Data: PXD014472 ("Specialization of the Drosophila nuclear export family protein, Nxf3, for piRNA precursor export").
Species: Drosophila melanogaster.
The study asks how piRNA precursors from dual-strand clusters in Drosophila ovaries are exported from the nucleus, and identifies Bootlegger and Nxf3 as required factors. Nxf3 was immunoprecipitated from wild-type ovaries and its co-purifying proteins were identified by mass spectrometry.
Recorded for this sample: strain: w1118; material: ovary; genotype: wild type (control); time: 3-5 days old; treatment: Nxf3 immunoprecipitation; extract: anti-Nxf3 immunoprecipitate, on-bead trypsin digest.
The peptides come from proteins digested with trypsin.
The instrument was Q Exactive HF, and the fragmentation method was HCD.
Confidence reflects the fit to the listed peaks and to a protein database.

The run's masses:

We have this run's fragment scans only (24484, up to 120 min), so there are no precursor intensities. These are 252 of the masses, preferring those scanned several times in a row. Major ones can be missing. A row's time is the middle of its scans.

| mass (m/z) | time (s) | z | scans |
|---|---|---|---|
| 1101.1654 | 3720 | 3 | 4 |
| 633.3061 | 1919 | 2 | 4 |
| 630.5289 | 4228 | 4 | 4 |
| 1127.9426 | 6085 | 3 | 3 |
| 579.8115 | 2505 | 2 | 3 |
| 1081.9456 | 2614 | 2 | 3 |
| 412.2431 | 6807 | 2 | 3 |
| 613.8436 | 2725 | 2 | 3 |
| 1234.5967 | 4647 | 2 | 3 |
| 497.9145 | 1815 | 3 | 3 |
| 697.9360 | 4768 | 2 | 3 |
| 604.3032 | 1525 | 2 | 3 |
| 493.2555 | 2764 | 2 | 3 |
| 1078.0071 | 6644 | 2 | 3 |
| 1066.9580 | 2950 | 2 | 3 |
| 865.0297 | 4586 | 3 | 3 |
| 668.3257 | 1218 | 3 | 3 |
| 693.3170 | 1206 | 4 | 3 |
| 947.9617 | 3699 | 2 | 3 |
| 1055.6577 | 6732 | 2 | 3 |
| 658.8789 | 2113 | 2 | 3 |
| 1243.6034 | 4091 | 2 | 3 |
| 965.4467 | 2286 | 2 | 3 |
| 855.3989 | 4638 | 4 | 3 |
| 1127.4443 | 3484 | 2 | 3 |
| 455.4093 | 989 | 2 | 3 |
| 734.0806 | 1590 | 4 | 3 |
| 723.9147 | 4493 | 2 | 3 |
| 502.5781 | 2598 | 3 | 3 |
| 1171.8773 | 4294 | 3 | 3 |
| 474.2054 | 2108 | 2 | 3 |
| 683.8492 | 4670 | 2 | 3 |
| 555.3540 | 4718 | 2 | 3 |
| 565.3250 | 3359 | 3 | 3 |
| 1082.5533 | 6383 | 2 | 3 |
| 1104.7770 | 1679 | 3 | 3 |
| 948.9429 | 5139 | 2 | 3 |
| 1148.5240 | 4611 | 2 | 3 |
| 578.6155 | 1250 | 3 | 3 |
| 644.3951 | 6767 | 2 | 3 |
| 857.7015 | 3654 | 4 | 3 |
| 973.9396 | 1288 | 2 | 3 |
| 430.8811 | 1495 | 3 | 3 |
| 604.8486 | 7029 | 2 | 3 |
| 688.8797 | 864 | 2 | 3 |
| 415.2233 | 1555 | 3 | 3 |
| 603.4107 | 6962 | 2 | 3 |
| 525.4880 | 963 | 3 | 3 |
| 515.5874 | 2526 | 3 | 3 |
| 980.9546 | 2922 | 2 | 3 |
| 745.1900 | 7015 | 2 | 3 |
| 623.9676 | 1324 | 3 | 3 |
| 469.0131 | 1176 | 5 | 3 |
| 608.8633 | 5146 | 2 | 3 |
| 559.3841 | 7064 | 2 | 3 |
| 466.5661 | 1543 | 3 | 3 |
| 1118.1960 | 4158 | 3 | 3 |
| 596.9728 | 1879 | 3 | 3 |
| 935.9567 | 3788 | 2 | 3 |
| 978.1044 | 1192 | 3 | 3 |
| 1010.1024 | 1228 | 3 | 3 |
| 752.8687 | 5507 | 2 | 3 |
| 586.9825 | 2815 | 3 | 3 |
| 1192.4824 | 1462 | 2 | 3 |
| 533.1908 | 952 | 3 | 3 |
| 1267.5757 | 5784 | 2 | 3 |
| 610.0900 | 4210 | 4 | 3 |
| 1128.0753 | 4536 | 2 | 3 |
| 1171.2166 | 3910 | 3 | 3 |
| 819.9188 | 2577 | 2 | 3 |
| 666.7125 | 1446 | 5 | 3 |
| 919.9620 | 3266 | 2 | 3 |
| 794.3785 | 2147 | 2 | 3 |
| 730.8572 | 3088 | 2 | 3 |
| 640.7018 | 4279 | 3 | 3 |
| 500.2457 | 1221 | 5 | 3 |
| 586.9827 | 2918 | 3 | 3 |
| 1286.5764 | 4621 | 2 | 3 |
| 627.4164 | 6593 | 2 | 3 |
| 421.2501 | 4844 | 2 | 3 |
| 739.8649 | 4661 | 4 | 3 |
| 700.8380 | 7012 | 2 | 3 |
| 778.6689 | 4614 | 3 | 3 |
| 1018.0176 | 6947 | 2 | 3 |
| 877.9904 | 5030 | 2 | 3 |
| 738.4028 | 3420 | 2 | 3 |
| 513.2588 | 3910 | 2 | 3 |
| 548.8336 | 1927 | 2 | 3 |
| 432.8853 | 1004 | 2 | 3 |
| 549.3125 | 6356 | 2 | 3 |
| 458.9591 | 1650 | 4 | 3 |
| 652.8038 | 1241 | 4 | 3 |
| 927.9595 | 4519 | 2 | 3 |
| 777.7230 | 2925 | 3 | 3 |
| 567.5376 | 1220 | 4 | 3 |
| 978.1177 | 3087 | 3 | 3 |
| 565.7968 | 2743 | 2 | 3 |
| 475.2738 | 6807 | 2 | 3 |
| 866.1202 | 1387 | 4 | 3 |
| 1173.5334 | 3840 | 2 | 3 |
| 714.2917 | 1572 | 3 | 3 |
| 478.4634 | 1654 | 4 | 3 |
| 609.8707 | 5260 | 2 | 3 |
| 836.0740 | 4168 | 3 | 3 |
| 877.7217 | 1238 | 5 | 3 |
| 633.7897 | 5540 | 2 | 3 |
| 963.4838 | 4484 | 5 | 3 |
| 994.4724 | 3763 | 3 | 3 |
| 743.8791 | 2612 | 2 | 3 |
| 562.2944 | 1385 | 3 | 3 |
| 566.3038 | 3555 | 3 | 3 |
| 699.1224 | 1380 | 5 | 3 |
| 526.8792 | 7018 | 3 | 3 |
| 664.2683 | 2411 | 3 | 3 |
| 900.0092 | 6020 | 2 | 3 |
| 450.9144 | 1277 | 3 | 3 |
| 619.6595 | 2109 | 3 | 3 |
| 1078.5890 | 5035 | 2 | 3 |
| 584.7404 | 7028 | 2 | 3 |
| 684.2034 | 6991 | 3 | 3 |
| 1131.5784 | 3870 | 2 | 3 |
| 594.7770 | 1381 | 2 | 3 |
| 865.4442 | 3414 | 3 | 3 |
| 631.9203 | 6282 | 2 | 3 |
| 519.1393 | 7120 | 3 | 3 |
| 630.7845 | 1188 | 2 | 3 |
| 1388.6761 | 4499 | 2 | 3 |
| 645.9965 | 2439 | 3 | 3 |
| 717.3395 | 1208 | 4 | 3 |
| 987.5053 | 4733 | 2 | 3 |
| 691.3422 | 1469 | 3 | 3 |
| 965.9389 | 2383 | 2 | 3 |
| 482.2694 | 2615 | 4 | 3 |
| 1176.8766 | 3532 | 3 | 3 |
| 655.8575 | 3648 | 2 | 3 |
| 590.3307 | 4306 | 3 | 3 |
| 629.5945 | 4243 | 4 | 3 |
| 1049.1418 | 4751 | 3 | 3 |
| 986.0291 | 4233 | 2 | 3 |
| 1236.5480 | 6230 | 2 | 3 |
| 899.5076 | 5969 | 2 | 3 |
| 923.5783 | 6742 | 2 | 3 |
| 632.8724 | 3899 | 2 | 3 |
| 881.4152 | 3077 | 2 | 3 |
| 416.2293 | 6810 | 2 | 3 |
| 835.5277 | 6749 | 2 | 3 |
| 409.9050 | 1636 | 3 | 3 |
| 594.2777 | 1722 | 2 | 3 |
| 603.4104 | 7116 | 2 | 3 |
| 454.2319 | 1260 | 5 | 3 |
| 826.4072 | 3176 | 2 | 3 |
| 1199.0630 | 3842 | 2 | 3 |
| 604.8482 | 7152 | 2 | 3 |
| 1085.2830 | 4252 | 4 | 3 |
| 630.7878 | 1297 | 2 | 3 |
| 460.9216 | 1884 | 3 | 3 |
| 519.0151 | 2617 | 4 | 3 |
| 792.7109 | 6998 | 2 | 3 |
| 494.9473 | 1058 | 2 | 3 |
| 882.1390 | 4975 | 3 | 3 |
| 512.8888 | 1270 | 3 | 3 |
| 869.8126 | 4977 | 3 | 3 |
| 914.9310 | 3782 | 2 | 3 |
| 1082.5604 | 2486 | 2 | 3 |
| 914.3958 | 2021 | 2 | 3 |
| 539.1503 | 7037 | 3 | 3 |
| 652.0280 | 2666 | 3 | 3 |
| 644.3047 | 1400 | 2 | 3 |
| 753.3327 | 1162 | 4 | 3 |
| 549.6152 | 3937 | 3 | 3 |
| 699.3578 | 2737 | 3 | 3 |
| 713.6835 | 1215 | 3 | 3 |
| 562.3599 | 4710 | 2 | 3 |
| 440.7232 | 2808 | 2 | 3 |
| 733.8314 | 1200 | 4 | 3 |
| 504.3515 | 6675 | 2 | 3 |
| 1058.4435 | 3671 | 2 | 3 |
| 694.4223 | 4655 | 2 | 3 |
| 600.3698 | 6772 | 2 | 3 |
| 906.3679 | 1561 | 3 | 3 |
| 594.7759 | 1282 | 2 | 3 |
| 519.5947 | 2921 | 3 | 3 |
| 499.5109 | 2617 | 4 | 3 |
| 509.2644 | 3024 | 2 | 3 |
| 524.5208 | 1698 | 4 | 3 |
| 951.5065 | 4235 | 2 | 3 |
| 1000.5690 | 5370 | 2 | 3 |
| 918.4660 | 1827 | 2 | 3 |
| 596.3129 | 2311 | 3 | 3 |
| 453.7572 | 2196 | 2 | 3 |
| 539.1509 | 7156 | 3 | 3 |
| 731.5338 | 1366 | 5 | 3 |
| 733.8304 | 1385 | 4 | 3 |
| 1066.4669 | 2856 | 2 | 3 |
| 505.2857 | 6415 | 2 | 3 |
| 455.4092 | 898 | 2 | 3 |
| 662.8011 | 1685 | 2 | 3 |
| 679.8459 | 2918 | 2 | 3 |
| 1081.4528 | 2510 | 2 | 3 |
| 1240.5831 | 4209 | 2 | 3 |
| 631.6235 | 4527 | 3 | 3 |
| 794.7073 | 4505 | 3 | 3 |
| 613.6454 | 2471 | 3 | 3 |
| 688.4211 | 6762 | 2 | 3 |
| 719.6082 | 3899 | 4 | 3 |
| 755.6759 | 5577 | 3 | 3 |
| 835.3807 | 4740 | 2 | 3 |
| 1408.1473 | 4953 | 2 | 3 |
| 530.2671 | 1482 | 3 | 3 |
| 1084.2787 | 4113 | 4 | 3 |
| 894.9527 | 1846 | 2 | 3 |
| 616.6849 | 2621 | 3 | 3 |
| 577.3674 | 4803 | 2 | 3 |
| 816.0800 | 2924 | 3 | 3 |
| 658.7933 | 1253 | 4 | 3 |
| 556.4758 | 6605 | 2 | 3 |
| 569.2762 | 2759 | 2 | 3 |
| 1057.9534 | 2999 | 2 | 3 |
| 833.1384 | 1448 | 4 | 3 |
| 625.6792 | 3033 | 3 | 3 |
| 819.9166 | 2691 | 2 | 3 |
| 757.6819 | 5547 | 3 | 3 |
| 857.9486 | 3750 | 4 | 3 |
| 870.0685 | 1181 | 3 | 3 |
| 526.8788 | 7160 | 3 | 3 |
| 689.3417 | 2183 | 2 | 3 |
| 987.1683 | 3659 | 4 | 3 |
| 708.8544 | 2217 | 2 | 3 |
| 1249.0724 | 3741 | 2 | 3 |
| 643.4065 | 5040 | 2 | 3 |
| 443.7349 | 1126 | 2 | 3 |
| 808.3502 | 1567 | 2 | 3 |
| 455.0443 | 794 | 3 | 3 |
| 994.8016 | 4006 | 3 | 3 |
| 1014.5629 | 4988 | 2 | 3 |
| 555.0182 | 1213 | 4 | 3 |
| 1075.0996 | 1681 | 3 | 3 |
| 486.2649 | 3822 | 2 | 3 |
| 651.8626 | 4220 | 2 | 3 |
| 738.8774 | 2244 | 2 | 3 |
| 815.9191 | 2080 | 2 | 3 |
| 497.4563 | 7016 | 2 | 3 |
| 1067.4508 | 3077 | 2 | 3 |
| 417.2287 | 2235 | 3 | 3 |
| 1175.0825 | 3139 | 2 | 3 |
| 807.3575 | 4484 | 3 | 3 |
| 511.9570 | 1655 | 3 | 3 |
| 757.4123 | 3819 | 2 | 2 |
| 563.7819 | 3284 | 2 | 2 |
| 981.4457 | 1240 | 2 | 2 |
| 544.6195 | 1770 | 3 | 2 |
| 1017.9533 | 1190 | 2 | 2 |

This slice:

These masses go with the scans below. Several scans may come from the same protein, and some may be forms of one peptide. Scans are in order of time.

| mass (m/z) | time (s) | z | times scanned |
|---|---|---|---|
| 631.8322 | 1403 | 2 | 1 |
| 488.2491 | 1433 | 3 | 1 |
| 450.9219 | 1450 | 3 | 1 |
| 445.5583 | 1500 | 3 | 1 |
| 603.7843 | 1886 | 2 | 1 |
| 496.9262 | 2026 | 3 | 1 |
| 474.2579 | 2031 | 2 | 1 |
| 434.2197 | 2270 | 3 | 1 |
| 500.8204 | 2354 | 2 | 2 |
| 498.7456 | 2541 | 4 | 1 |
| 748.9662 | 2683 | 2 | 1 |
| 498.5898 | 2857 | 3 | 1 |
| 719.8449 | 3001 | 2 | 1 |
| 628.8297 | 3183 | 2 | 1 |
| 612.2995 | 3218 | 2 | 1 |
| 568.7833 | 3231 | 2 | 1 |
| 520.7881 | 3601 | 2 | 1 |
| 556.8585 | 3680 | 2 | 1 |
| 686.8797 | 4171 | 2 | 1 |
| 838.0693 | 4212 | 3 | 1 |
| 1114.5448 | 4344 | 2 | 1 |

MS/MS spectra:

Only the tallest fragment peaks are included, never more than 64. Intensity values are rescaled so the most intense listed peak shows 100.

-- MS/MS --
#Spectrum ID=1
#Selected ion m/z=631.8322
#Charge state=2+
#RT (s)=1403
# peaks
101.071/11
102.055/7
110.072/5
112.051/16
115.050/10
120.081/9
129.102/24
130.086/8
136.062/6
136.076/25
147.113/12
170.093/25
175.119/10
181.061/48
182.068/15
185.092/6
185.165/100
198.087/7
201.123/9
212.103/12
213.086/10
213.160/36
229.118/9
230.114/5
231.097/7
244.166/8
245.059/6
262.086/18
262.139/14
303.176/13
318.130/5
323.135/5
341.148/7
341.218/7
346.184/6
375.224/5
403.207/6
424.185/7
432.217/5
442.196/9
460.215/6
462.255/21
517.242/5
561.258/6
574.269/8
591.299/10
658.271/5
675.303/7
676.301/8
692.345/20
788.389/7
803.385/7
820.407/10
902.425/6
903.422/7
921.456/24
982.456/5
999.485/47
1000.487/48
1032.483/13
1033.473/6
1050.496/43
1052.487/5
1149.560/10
Call: IVETQTESIDK
Probability correct: 99%
Protein: Amino acid transporter (Eaat1, A0A6H2EJK0)
Peak labels: 147.113 y1 | 262.139 y2 | 375.224 y3 | 462.255 y4 | 591.299 y5 | 692.345 y6 | 820.407 y7 | 921.456 y8 | 1050.496 y9 | 1149.560 y10 | 213.160 b2 | 129.102 y1-H2O | 130.086 y1-NH3 | 574.269 y5-NH3 | 803.385 y7-NH3 | 1032.483 y9-H2O | 1033.473 y9-NH3 | 517.242 y9-NH3++ | 185.165 a2 | 201.123 internal SI | 212.103 internal TQ-H2O | 213.086 internal ET-H2O | 229.118 internal VE | 230.114 internal TQ | 231.097 internal ET | 318.130 internal TES | 101.071 immonium Q | 102.055 immonium E

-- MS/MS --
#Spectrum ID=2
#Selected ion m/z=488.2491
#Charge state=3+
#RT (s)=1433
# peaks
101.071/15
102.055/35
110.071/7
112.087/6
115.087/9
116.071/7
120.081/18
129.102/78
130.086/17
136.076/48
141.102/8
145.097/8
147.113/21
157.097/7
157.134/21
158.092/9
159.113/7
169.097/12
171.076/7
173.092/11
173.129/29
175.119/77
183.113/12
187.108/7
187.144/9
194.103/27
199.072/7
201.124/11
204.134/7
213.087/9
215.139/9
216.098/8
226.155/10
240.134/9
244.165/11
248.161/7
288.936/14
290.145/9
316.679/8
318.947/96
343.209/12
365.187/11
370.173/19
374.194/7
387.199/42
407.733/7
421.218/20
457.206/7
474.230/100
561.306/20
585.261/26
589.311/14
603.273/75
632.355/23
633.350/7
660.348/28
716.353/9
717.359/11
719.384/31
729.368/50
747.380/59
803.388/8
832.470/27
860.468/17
Call: YTRPAASLESPDR
Probability correct: 99%
Protein: DNA replication licensing factor Mcm6 (Mcm6, Q9V461)
Peak labels: 175.119 y1 | 290.145 y2 | 387.199 y3 | 194.103 y3++ | 474.230 y4 | 603.273 y5 | 716.353 y6 | 803.388 y7 | 421.218 b3 | 589.311 b5 | 660.348 b6 | 747.380 b7 | 374.194 b7++ | 860.468 b8 | 158.092 y1-NH3 | 370.173 y3-NH3 | 457.206 y4-NH3 | 585.261 y5-H2O | 729.368 b7-H2O | 365.187 b7-H2O++ | 632.355 a6 | 719.384 a7 | 832.470 a8 | 141.102 internal PA-CO | 169.097 internal PA | 173.129 internal SL-CO | 183.113 internal SL-H2O | 201.124 internal SL | 213.087 internal PD | 240.134 internal PAA | 102.055 immonium E | 112.087 immonium R-NH3 | 136.076 immonium Y

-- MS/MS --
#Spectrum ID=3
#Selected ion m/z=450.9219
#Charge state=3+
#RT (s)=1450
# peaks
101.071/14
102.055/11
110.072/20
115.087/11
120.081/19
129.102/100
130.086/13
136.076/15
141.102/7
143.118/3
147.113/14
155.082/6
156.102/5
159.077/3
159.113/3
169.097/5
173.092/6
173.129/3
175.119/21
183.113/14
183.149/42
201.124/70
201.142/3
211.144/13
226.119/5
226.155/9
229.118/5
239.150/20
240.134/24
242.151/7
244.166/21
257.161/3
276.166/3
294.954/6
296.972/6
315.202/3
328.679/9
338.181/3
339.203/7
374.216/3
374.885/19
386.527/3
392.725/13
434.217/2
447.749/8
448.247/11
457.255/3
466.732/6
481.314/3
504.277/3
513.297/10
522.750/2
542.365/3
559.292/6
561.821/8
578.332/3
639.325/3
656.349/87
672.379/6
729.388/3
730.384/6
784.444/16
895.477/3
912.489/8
Call: DLPIQKPGQAQR
Probability correct: 99%
Protein: Transcription factor (stwl, Q24156)
Peak labels: 175.119 y1 | 374.216 y3 | 559.292 y5 | 656.349 y6 | 328.679 y6++ | 784.444 y7 | 392.725 y7++ | 912.489 y8 | 513.297 y9++ | 561.821 y10++ | 374.885 y10+++ | 229.118 b2 | 639.325 y6-NH3 | 895.477 y8-NH3 | 448.247 y8-NH3++ | 339.203 b6-H2O++ | 201.124 a2 | 101.071 immonium Q

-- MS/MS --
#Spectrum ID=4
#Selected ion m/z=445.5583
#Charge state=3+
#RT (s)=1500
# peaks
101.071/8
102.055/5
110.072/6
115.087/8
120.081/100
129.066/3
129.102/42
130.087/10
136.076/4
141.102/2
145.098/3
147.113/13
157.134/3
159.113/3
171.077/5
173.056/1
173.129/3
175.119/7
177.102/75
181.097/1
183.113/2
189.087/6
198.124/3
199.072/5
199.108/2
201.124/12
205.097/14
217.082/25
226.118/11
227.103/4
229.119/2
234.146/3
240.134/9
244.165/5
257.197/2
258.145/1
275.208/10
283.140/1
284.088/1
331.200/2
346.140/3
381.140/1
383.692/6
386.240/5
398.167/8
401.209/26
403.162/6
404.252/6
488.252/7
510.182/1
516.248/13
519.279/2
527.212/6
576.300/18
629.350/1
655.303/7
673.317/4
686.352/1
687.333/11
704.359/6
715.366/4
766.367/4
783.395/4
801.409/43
Call: GFTDIPQGDEKK
Probability correct: 99%
Protein: Cathepsin L1 (CtsL1, Q95029)
Peak labels: 147.113 y1 | 275.208 y2 | 404.252 y3 | 519.279 y4 | 576.300 y5 | 704.359 y6 | 801.409 y7 | 401.209 y7++ | 205.097 b2 | 129.102 y1-H2O | 130.087 y1-NH3 | 257.197 y2-H2O | 386.240 y3-H2O | 686.352 y6-H2O | 687.333 y6-NH3 | 783.395 y7-H2O | 403.162 b4-H2O | 516.248 b5-H2O | 177.102 a2 | 173.056 internal GD | 189.087 internal TD-CO | 198.124 internal PQ-CO | 199.072 internal TD-H2O | 201.124 internal DI-CO | 217.082 internal TD | 226.118 internal PQ | 229.119 internal DI | 240.134 internal EK-H2O | 258.145 internal EK | 283.140 internal PQG | 398.167 internal PQGD | 527.212 internal PQGDE | 655.303 internal PQGDEK | 101.071 immonium Q | 102.055 immonium E | 120.081 immonium F

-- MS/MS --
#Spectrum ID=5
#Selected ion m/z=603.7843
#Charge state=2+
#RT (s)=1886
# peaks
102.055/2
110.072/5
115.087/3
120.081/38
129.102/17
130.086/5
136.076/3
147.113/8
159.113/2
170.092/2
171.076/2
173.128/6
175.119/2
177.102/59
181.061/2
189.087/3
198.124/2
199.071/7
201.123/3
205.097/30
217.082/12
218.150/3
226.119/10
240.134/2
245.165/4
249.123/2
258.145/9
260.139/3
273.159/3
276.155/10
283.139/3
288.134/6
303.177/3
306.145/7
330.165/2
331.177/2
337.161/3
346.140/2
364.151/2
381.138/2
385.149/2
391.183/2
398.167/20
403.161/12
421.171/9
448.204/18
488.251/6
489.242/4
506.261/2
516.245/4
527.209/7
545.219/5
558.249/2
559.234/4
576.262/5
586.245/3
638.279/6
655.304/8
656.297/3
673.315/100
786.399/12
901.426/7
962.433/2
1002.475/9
Relative to scan 4, this peptide measures about 128.10 Da lighter. Recurring here: that scan's b2 and y1. Shifted by that mass: that scan's y3 to 276.155 (y2 here), y4 to 391.183 (y3 here), y5 to 448.204 (y4 here), y6 to 576.262 (y5 here), y7 to 673.315 (y6 here).
Call: GFTDIPQGDEK
Probability correct: 99%
Protein: Cathepsin L1 (CtsL1, Q95029)
Peak labels: 147.113 y1 | 276.155 y2 | 391.183 y3 | 448.204 y4 | 576.262 y5 | 673.315 y6 | 337.161 y6++ | 786.399 y7 | 901.426 y8 | 1002.475 y9 | 205.097 b2 | 306.145 b3 | 421.171 b4 | 129.102 y1-H2O | 130.086 y1-NH3 | 258.145 y2-H2O | 558.249 y5-H2O | 559.234 y5-NH3 | 655.304 y6-H2O | 288.134 b3-H2O | 403.161 b4-H2O | 516.245 b5-H2O | 177.102 a2 | 189.087 internal TD-CO | 198.124 internal PQ-CO | 199.071 internal TD-H2O | 217.082 internal TD | 226.119 internal PQ | 249.123 internal FT | 283.139 internal PQG | 330.165 internal TDI | 346.140 internal FTD-H2O | 364.151 internal FTD | 398.167 internal PQGD | 527.209 internal PQGDE | 102.055 immonium E | 120.081 immonium F

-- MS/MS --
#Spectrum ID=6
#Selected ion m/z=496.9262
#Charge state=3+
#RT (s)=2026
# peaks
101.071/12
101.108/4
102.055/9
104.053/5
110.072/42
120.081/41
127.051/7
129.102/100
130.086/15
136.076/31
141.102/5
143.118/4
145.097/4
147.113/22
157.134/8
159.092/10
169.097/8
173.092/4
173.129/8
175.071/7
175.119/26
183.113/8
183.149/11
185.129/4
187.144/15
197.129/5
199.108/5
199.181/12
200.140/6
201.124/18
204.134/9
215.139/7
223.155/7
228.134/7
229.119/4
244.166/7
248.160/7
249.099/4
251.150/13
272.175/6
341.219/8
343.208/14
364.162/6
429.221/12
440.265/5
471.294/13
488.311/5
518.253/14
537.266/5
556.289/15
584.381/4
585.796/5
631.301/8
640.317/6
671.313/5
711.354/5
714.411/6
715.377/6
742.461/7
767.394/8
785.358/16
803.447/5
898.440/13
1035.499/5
Call: KVPEHLNDAYFR
Probability correct: 99%
Protein: Large ribosomal subunit protein eL6 (RpL6, Q9V9W3)
Peak labels: 175.119 y1 | 556.289 y4 | 671.313 y5 | 785.358 y6 | 898.440 y7 | 1035.499 y8 | 518.253 y8++ | 631.301 y10++ | 101.108 a1 | 364.162 internal PEH | 102.055 immonium E | 110.072 immonium H | 120.081 immonium F | 136.076 immonium Y

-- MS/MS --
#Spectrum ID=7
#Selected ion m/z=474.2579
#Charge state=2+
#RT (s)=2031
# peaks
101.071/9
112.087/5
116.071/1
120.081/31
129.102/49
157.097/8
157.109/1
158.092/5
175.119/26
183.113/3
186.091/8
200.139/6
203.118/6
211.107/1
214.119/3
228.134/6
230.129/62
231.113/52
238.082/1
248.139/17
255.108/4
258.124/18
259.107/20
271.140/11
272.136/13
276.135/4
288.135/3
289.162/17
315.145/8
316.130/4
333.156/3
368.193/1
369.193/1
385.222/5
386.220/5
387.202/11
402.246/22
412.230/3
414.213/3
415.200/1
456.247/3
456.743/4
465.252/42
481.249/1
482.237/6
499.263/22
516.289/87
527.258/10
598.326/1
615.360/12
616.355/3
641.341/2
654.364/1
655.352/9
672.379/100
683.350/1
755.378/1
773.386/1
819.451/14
Call: QFGVNLNR
Probability correct: 99%
Protein: Small ribosomal subunit protein uS17 (RpS11, Q0E9B6)
Peak labels: 175.119 y1 | 289.162 y2 | 402.246 y3 | 516.289 y4 | 615.360 y5 | 672.379 y6 | 819.451 y7 | 276.135 b2 | 333.156 b3 | 157.109 y1-H2O | 158.092 y1-NH3 | 272.136 y2-NH3 | 385.222 y3-NH3 | 499.263 y4-NH3 | 598.326 y5-NH3 | 655.352 y6-NH3 | 258.124 b2-H2O | 259.107 b2-NH3 | 315.145 b3-H2O | 316.130 b3-NH3 | 414.213 b4-H2O | 415.200 b4-NH3 | 641.341 b6-H2O | 755.378 b7-H2O | 101.071 a1 | 248.139 a2 | 465.252 p-H2O++ | 129.102 internal GV-CO | 157.097 internal GV | 200.139 internal NL-CO | 214.119 internal VN | 228.134 internal NL | 271.140 internal GVN | 112.087 immonium R-NH3 | 120.081 immonium F

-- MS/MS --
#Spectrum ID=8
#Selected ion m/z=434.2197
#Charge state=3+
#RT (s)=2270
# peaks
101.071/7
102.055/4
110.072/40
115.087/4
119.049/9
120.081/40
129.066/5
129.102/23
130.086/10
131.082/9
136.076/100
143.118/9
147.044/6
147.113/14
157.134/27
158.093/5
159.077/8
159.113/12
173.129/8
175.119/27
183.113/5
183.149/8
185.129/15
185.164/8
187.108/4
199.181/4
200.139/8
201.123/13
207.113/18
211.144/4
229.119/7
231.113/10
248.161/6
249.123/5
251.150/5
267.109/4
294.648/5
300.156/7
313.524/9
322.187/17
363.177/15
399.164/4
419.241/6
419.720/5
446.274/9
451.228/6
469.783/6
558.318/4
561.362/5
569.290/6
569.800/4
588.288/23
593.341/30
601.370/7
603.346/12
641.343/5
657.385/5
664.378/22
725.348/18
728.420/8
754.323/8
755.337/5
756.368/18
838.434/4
Call: YADLLHHEFR
Probability correct: 99%
Protein: Cathepsin L1 (CtsL1, Q95029)
Peak labels: 175.119 y1 | 322.187 y2 | 451.228 y3 | 588.288 y4 | 294.648 y4++ | 725.348 y5 | 363.177 y5++ | 838.434 y6 | 419.720 y6++ | 569.290 y9++ | 158.093 y1-NH3 | 207.113 a2 | 201.123 internal DL-CO | 229.119 internal DL | 251.150 internal LH | 267.109 internal HE | 300.156 internal ADL | 102.055 immonium E | 110.072 immonium H | 120.081 immonium F | 136.076 immonium Y

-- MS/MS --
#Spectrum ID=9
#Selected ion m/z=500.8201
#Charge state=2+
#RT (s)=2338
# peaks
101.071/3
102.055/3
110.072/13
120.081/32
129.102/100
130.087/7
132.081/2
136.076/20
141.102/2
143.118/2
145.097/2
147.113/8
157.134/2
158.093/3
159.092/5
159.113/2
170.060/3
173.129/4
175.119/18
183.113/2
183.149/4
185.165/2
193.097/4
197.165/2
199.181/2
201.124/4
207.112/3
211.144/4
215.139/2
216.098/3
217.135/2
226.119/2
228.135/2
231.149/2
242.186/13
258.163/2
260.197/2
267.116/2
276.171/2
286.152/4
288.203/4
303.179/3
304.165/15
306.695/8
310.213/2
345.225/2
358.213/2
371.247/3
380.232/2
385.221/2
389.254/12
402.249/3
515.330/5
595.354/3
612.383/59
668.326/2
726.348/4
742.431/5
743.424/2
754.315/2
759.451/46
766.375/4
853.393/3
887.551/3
Call: IKFPLVQR
Probability correct: 99%
Protein: Large ribosomal subunit protein eL20 (RpL18A, P41093)
Peak labels: 175.119 y1 | 303.179 y2 | 402.249 y3 | 515.330 y4 | 612.383 y5 | 306.695 y5++ | 759.451 y6 | 380.232 y6++ | 887.551 y7 | 242.186 b2 | 389.254 b3 | 158.093 y1-NH3 | 286.152 y2-NH3 | 385.221 y3-NH3 | 595.354 y5-NH3 | 742.431 y6-NH3 | 371.247 b3-H2O | 183.149 internal PL-CO | 211.144 internal PL | 228.135 internal VQ | 276.171 internal KF | 310.213 internal PLV | 358.213 internal FPL | 101.071 immonium Q | 120.081 immonium F

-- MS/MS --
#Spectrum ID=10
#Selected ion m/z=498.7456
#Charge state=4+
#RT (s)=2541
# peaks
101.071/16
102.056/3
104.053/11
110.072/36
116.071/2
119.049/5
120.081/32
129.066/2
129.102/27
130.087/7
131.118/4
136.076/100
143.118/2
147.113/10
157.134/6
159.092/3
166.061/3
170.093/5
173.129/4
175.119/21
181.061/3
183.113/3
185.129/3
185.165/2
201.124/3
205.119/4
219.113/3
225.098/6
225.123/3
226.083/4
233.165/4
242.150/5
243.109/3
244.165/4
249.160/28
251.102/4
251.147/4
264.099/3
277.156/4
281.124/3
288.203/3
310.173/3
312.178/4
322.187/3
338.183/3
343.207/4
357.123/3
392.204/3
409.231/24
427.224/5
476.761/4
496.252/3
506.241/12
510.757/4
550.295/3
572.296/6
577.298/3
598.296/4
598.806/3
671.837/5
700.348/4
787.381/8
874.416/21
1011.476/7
Call: YLQNMFALHSSQYPHR
Probability correct: 99%
Protein: Large ribosomal subunit protein eL6 (RpL6, Q9V9W3)
Peak labels: 175.119 y1 | 312.178 y2 | 409.231 y3 | 205.119 y3++ | 572.296 y4 | 700.348 y5 | 787.381 y6 | 874.416 y7 | 1011.476 y8 | 506.241 y8++ | 598.296 y10++ | 671.837 y11++ | 277.156 b2 | 392.204 y3-NH3 | 249.160 a2 | 157.134 internal AL-CO | 185.129 internal AL | 219.113 internal FA | 225.098 internal HS | 242.150 internal LQ | 243.109 internal QN | 322.187 internal ALH | 338.183 internal LHS | 101.071 immonium Q | 104.053 immonium M | 110.072 immonium H | 120.081 immonium F | 136.076 immonium Y

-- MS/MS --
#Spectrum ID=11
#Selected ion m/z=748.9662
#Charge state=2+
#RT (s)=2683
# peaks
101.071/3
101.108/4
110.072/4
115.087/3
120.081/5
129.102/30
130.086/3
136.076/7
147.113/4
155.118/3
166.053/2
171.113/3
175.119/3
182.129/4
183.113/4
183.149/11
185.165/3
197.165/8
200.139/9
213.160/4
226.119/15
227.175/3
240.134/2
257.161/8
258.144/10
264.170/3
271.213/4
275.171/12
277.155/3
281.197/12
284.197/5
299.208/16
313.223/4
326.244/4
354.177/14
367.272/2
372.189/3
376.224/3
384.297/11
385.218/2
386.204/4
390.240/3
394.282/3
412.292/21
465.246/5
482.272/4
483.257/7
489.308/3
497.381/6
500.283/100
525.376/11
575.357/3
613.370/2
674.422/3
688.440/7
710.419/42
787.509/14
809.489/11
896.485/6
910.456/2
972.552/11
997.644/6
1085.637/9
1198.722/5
Call: KAVIIYVPIPQQK
Probability correct: 99%
Protein: Small ribosomal subunit protein eS7 (RpS7, Q9VA91)
Peak labels: 147.113 y1 | 275.171 y2 | 500.283 y4 | 613.370 y5 | 710.419 y6 | 809.489 y7 | 972.552 y8 | 1085.637 y9 | 1198.722 y10 | 200.139 b2 | 299.208 b3 | 412.292 b4 | 525.376 b5 | 688.440 b6 | 787.509 b7 | 997.644 b9 | 129.102 y1-H2O | 130.086 y1-NH3 | 257.161 y2-H2O | 258.144 y2-NH3 | 385.218 y3-H2O | 386.204 y3-NH3 | 482.272 y4-H2O | 483.257 y4-NH3 | 182.129 b2-H2O | 183.113 b2-NH3 | 281.197 b3-H2O | 394.282 b4-H2O | 101.108 a1 | 271.213 a3 | 384.297 a4 | 497.381 a5 | 171.113 internal AV | 185.165 internal VI-CO | 213.160 internal VI | 226.119 internal PQ | 227.175 internal II | 277.155 internal IY | 284.197 internal AVI | 326.244 internal VII | 354.177 internal PQQ | 376.224 internal IYV | 390.240 internal IIY | 489.308 internal VIIY | 101.071 immonium Q | 136.076 immonium Y

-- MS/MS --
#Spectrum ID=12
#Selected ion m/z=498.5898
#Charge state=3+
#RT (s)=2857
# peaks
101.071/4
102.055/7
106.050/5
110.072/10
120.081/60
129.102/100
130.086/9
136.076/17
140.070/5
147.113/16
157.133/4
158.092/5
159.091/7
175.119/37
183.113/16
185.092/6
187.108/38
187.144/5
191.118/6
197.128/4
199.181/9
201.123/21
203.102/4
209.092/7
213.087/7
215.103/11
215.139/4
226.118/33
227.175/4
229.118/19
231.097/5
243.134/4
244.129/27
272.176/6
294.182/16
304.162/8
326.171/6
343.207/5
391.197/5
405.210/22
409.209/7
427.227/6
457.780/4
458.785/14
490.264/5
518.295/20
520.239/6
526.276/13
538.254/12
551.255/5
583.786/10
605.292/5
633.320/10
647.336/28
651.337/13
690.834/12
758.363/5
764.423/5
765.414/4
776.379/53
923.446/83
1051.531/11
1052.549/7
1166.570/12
Call: IDVDKFEELTER
Probability correct: 99%
Protein: Thioredoxin-1 (dhd, P47938)
Peak labels: 175.119 y1 | 304.162 y2 | 405.210 y3 | 518.295 y4 | 647.336 y5 | 776.379 y6 | 923.446 y7 | 526.276 y8++ | 1166.570 y9 | 583.786 y9++ | 633.320 y10++ | 690.834 y11++ | 229.118 b2 | 158.092 y1-NH3 | 758.363 y6-H2O | 201.123 a2 | 187.108 internal DV-CO | 187.144 internal LT-CO | 197.128 internal LT-H2O | 203.102 internal TE-CO | 213.087 internal TE-H2O | 215.103 internal DV | 215.139 internal LT | 231.097 internal TE | 243.134 internal EL | 244.129 internal DK | 391.197 internal DKF | 490.264 internal VDKF | 520.239 internal DKFE | 102.055 immonium E | 120.081 immonium F

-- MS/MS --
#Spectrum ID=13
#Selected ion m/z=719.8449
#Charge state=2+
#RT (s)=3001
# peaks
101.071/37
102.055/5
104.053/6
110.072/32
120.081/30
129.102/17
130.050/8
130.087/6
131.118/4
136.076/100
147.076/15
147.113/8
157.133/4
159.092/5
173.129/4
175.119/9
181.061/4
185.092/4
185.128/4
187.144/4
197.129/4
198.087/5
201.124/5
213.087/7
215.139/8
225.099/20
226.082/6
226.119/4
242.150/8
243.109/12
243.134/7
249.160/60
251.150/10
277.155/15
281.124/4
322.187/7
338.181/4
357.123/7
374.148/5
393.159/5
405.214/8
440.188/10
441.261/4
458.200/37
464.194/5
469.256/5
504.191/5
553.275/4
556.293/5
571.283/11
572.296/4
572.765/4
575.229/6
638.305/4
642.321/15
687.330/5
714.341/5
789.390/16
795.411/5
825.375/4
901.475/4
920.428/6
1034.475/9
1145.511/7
Call: YLQNMFALHSSQ
Probability correct: 99%
Protein: Large ribosomal subunit protein eL6 (RpL6, Q9V9W3)
Peak labels: 147.076 y1 | 458.200 y4 | 571.283 y5 | 642.321 y6 | 789.390 y7 | 920.428 y8 | 1034.475 y9 | 638.305 y11++ | 277.155 b2 | 405.214 b3 | 130.050 y1-NH3 | 440.188 y4-H2O | 553.275 y5-H2O | 1145.511 y10-NH3 | 572.765 y10-H2O++ | 249.160 a2 | 157.133 internal AL-CO | 185.128 internal AL | 225.099 internal HS | 242.150 internal LQ | 243.109 internal QN | 251.150 internal LH | 322.187 internal ALH | 338.181 internal LHS | 374.148 internal QNM | 393.159 internal NMF | 464.194 internal NMFA | 469.256 internal FALH | 101.071 immonium Q | 104.053 immonium M | 110.072 immonium H | 120.081 immonium F | 136.076 immonium Y

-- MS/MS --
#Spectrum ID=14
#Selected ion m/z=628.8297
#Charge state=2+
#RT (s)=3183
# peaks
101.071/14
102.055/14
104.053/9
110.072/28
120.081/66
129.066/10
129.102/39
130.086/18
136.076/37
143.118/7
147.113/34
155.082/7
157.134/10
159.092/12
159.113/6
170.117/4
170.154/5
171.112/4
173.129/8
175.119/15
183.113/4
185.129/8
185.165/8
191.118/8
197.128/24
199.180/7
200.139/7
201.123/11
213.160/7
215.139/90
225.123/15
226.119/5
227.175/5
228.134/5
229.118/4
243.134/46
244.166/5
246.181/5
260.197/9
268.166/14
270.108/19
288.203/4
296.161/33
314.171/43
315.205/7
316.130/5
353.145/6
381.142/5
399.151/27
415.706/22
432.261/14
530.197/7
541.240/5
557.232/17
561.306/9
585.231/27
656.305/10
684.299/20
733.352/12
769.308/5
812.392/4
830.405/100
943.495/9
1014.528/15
Call: EIALPGDEWVK
Probability correct: 99%
Protein: Large ribosomal subunit protein uL13m (mRpL13, Q9VJ38)
Peak labels: 147.113 y1 | 246.181 y2 | 432.261 y3 | 561.306 y4 | 733.352 y6 | 830.405 y7 | 415.706 y7++ | 943.495 y8 | 1014.528 y9 | 243.134 b2 | 314.171 b3 | 129.102 y1-H2O | 130.086 y1-NH3 | 812.392 y7-H2O | 225.123 b2-H2O | 296.161 b3-H2O | 102.055 a1 | 215.139 a2 | 155.082 internal PG | 157.134 internal IA-CO | 185.129 internal IA | 268.166 internal LPG | 270.108 internal PGD | 316.130 internal EW | 399.151 internal PGDE | 585.231 internal PGDEW | 684.299 internal PGDEWV | 159.092 immonium W

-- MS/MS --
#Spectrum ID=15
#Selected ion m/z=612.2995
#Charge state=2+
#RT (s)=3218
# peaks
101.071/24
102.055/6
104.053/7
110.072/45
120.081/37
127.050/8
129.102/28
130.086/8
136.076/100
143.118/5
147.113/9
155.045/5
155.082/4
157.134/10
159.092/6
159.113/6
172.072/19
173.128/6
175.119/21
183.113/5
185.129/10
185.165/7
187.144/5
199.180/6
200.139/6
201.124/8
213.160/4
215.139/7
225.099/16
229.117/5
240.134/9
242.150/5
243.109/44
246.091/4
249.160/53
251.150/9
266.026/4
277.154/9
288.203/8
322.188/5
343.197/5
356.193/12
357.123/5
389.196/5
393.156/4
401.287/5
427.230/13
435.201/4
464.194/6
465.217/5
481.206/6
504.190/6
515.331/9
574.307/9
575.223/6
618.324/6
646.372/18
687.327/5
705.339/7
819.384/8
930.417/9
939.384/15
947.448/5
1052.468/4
Against scan 13, the neutral mass is about 215.09 Da lighter. Shared peaks include scan 13's b2. Moved by the same mass: scan 13's y4 to 243.109 (y2 here), y5 to 356.193 (y3 here), y6 to 427.230 (y4 here), y8 to 705.339 (y6 here), y9 to 819.384 (y7 here).
Call: YLQNMFALHS
Probability correct: 99%
Protein: Large ribosomal subunit protein eL6 (RpL6, Q9V9W3)
Peak labels: 243.109 y2 | 356.193 y3 | 427.230 y4 | 705.339 y6 | 819.384 y7 | 947.448 y8 | 277.154 b2 | 225.099 y2-H2O | 687.327 y6-H2O | 930.417 y8-NH3 | 465.217 y8-H2O++ | 249.160 a2 | 157.134 internal AL-CO | 185.129 internal AL | 242.150 internal LQ | 246.091 internal NM | 251.150 internal LH | 322.188 internal ALH | 464.194 internal NMFA | 101.071 immonium Q | 104.053 immonium M | 110.072 immonium H | 120.081 immonium F | 136.076 immonium Y

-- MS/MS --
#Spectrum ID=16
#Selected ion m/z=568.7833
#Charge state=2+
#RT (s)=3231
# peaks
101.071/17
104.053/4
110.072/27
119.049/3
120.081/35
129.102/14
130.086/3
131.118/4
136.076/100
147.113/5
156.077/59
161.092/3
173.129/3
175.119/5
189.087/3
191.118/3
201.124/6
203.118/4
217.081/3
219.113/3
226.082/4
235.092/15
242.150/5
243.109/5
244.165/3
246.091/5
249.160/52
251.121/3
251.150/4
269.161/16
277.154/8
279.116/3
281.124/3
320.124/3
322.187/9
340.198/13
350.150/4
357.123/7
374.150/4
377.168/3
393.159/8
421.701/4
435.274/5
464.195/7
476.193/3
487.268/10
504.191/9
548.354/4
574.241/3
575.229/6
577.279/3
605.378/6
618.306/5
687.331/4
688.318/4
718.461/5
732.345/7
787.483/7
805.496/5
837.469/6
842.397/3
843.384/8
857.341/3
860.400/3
Compared with scan 15, this peptide measures about 87.03 Da lighter. Shared peaks include that scan's b2. Moved by the same mass: that scan's y2 to 156.077 (y1 here), y3 to 269.161 (y2 here), y4 to 340.198 (y3 here), y6 to 618.306 (y5 here), y7 to 732.345 (y6 here).
Call: YLQNMFALH
Probability correct: 99%
Protein: Large ribosomal subunit protein eL6 (RpL6, Q9V9W3)
Peak labels: 156.077 y1 | 269.161 y2 | 340.198 y3 | 487.268 y4 | 618.306 y5 | 732.345 y6 | 860.400 y7 | 277.154 b2 | 251.150 y2-H2O | 322.187 y3-H2O | 843.384 y7-NH3 | 249.160 a2 | 191.118 internal FA-CO | 219.113 internal FA | 242.150 internal LQ | 243.109 internal QN | 246.091 internal NM | 251.121 internal MF-CO | 279.116 internal MF | 374.150 internal QNM | 393.159 internal NMF | 464.195 internal NMFA | 101.071 immonium Q | 104.053 immonium M | 110.072 immonium H | 120.081 immonium F | 136.076 immonium Y

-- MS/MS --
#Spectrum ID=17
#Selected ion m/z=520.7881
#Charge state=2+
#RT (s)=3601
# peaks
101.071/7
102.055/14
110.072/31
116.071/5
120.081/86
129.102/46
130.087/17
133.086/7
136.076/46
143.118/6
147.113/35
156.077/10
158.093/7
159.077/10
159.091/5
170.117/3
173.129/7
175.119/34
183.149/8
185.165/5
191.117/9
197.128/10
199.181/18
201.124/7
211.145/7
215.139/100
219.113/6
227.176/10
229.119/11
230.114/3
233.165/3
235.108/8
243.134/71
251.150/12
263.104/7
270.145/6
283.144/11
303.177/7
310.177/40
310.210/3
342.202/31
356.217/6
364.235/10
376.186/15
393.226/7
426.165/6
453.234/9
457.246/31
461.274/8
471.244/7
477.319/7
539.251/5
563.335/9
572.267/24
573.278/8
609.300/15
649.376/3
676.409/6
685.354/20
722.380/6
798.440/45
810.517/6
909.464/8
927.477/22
Call: IELLDFYK
Probability correct: 99%
Protein: DNA primase large subunit (Prim2, Q9VPH2)
Peak labels: 147.113 y1 | 310.177 y2 | 457.246 y3 | 572.267 y4 | 685.354 y5 | 798.440 y6 | 927.477 y7 | 243.134 b2 | 356.217 b3 | 129.102 y1-H2O | 130.087 y1-NH3 | 909.464 y7-H2O | 215.139 a2 | 199.181 internal LL-CO | 201.124 internal LD-CO | 227.176 internal LL | 229.119 internal LD | 235.108 internal DF-CO | 263.104 internal DF | 342.202 internal LLD | 376.186 internal LDF | 426.165 internal DFY | 471.244 internal ELLD | 539.251 internal LDFY | 102.055 immonium E | 120.081 immonium F | 136.076 immonium Y

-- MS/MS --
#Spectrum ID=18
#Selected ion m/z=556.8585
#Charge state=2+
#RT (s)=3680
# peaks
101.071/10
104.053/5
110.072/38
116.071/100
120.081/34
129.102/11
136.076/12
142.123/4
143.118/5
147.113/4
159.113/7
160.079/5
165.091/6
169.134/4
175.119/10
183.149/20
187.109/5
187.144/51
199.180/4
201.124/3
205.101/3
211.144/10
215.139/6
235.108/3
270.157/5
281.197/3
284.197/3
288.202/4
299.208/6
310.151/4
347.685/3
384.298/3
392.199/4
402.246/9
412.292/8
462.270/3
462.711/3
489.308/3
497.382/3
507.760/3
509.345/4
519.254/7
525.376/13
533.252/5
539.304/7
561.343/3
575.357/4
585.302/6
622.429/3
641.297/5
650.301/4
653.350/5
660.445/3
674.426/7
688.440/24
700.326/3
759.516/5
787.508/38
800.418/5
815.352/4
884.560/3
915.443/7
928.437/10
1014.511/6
Relative to scan 11, the neutral mass is about 384.22 Da lighter. Shared peaks include that scan's b3, b4, b5, b6 and b7. Shifted by that mass: scan 11's y4 to 116.071 (y1 here).
Call: KAVIIYVPIP
Probability correct: 99%
Protein: Small ribosomal subunit protein eS7 (RpS7, Q9VA91)
Peak labels: 116.071 y1 | 299.208 b3 | 412.292 b4 | 525.376 b5 | 688.440 b6 | 787.508 b7 | 884.560 b8 | 211.144 y2-H2O | 281.197 b3-H2O | 384.298 a4 | 497.382 a5 | 660.445 a6 | 759.516 a7 | 284.197 internal AVI | 489.308 internal VIIY | 136.076 immonium Y

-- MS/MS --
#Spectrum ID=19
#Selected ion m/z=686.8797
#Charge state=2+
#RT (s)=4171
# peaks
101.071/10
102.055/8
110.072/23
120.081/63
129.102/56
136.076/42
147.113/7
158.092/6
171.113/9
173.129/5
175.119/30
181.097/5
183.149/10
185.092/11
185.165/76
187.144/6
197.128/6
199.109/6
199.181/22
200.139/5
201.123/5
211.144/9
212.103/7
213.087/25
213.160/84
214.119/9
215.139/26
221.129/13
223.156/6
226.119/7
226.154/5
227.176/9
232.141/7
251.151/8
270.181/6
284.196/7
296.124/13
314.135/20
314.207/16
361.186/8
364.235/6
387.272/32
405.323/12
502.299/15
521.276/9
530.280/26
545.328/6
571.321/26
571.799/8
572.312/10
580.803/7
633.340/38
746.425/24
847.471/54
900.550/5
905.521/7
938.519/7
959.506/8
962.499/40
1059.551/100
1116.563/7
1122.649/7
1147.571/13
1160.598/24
Call: VLTPDTLMDLVR
Probability correct: 99%
Protein: Amino acid transporter (Eaat1, A0A6H2EJK0)
Peak labels: 175.119 y1 | 387.272 y3 | 502.299 y4 | 633.340 y5 | 746.425 y6 | 847.471 y7 | 962.499 y8 | 1059.551 y9 | 530.280 y9++ | 1160.598 y10 | 580.803 y10++ | 213.160 b2 | 314.207 b3 | 158.092 y1-NH3 | 521.276 y9-H2O++ | 571.799 y10-H2O++ | 185.165 a2 | 171.113 internal TP-CO | 181.097 internal TP-H2O | 185.092 internal PD-CO | 187.144 internal LT-CO | 197.128 internal LT-H2O | 199.109 internal TP | 213.087 internal PD | 215.139 internal LT | 296.124 internal TPD-H2O | 314.135 internal TPD

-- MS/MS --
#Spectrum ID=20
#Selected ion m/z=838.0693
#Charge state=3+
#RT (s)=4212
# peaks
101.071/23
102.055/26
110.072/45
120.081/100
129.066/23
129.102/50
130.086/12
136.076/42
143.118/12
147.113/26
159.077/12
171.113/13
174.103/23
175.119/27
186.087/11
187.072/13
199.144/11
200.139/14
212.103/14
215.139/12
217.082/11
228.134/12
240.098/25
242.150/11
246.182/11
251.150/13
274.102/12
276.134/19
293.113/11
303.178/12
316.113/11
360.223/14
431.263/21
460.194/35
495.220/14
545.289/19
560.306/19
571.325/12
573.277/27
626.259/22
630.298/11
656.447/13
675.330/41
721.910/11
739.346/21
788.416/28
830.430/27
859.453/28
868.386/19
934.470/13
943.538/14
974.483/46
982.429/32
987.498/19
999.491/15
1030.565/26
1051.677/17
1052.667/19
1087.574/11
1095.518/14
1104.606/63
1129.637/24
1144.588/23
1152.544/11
Call: EIHDMLENLGSEGLDALDEANVK
Probability correct: 99%
Protein: Centromere/kinetochore protein zw10 (Zw10, Q9W4X9)
Peak labels: 147.113 y1 | 246.182 y2 | 360.223 y3 | 431.263 y4 | 560.306 y5 | 675.330 y6 | 788.416 y7 | 859.453 y8 | 974.483 y9 | 1087.574 y10 | 1144.588 y11 | 495.220 b4 | 626.259 b5 | 739.346 b6 | 868.386 b7 | 982.429 b8 | 1095.518 b9 | 1152.544 b10 | 129.102 y1-H2O | 130.086 y1-NH3 | 102.055 a1 | 215.139 a2 | 274.102 internal GSE | 316.113 internal DEA | 110.072 immonium H

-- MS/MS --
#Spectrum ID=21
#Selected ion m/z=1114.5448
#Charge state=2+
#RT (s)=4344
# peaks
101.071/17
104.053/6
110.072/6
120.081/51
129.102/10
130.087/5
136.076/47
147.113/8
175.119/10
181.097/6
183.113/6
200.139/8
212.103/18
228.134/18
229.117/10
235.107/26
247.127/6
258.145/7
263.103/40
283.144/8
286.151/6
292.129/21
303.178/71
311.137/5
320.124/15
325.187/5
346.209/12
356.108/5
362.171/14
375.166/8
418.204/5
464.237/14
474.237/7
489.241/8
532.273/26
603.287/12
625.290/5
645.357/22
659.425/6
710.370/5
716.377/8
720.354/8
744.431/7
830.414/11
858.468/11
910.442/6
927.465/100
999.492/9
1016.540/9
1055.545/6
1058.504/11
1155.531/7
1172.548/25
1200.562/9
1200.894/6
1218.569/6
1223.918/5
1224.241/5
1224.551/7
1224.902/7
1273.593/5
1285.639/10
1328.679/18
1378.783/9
Call: DFVEEDDPLLVVHPNYVVE
Probability correct: 90%
Protein: DNA replication licensing factor Mcm6 (Mcm6, Q9V461)
Peak labels: 247.127 y2 | 720.354 y6 | 1055.545 y9 | 1378.783 y12 | 263.103 b2 | 362.171 b3 | 229.117 y2-H2O | 1155.531 b10-H2O | 235.107 a2 | 375.166 internal PNY | 474.237 internal PNYV | 659.425 internal PLLVVH | 110.072 immonium H | 120.081 immonium F | 136.076 immonium Y

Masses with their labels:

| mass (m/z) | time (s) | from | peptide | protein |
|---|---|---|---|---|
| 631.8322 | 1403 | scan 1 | IVETQTESIDK | Eaat1 |
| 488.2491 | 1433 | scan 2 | YTRPAASLESPDR | Mcm6 |
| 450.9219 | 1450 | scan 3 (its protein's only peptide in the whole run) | DLPIQKPGQAQR | stwl (rests on one peptide) |
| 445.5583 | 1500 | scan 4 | GFTDIPQGDEKK | CtsL1 |
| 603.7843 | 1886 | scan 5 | GFTDIPQGDEK | CtsL1 |
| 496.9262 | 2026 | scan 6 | KVPEHLNDAYFR | RpL6 |
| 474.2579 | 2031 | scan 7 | QFGVNLNR | RpS11 |
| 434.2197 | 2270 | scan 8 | YADLLHHEFR | CtsL1 |
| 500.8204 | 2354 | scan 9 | IKFPLVQR | RpL18A |
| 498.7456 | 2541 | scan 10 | YLQNMFALHSSQYPHR | RpL6 |
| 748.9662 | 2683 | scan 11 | KAVIIYVPIPQQK | RpS7 |
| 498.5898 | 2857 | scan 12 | IDVDKFEELTER | dhd |
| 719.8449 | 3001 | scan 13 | YLQNMFALHSSQ | RpL6 |
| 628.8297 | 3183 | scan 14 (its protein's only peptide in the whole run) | EIALPGDEWVK | mRpL13 (rests on one peptide) |
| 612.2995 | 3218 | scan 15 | YLQNMFALHS | RpL6 |
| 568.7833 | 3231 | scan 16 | YLQNMFALH | RpL6 |
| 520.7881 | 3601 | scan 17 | IELLDFYK | Prim2 |
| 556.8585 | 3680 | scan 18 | KAVIIYVPIP | RpS7 |
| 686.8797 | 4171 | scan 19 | VLTPDTLMDLVR | Eaat1 |
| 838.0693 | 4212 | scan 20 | EIHDMLENLGSEGLDALDEANVK | Zw10 |
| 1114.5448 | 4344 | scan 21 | DFVEEDDPLLVVHPNYVVE | Mcm6 |

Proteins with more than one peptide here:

- Scans 1 and 19: 2 peptides of Amino acid transporter (Eaat1, A0A6H2EJK0). These scans cover residues 125-135 and 139-150 of its 523 residues.
- Scans 2 and 21: 2 peptides of DNA replication licensing factor Mcm6 (Mcm6, Q9V461). These scans cover residues 40-52 and 799-817 of its 817 residues.
- Scans 4, 5 and 8: 3 peptides of Cathepsin L1 (CtsL1, Q95029). These scans cover residues 111-120 and 264-275 of its 371 residues.
- Scans 6, 10, 13, 15 and 16: 5 peptides of Large ribosomal subunit protein eL6 (RpL6, Q9V9W3). These scans cover residues 177-188 and 244-259 of its 262 residues.
- Scans 11 and 18: 2 peptides of Small ribosomal subunit protein eS7 (RpS7, Q9VA91). These scans cover residues 56-68 of its 194 residues.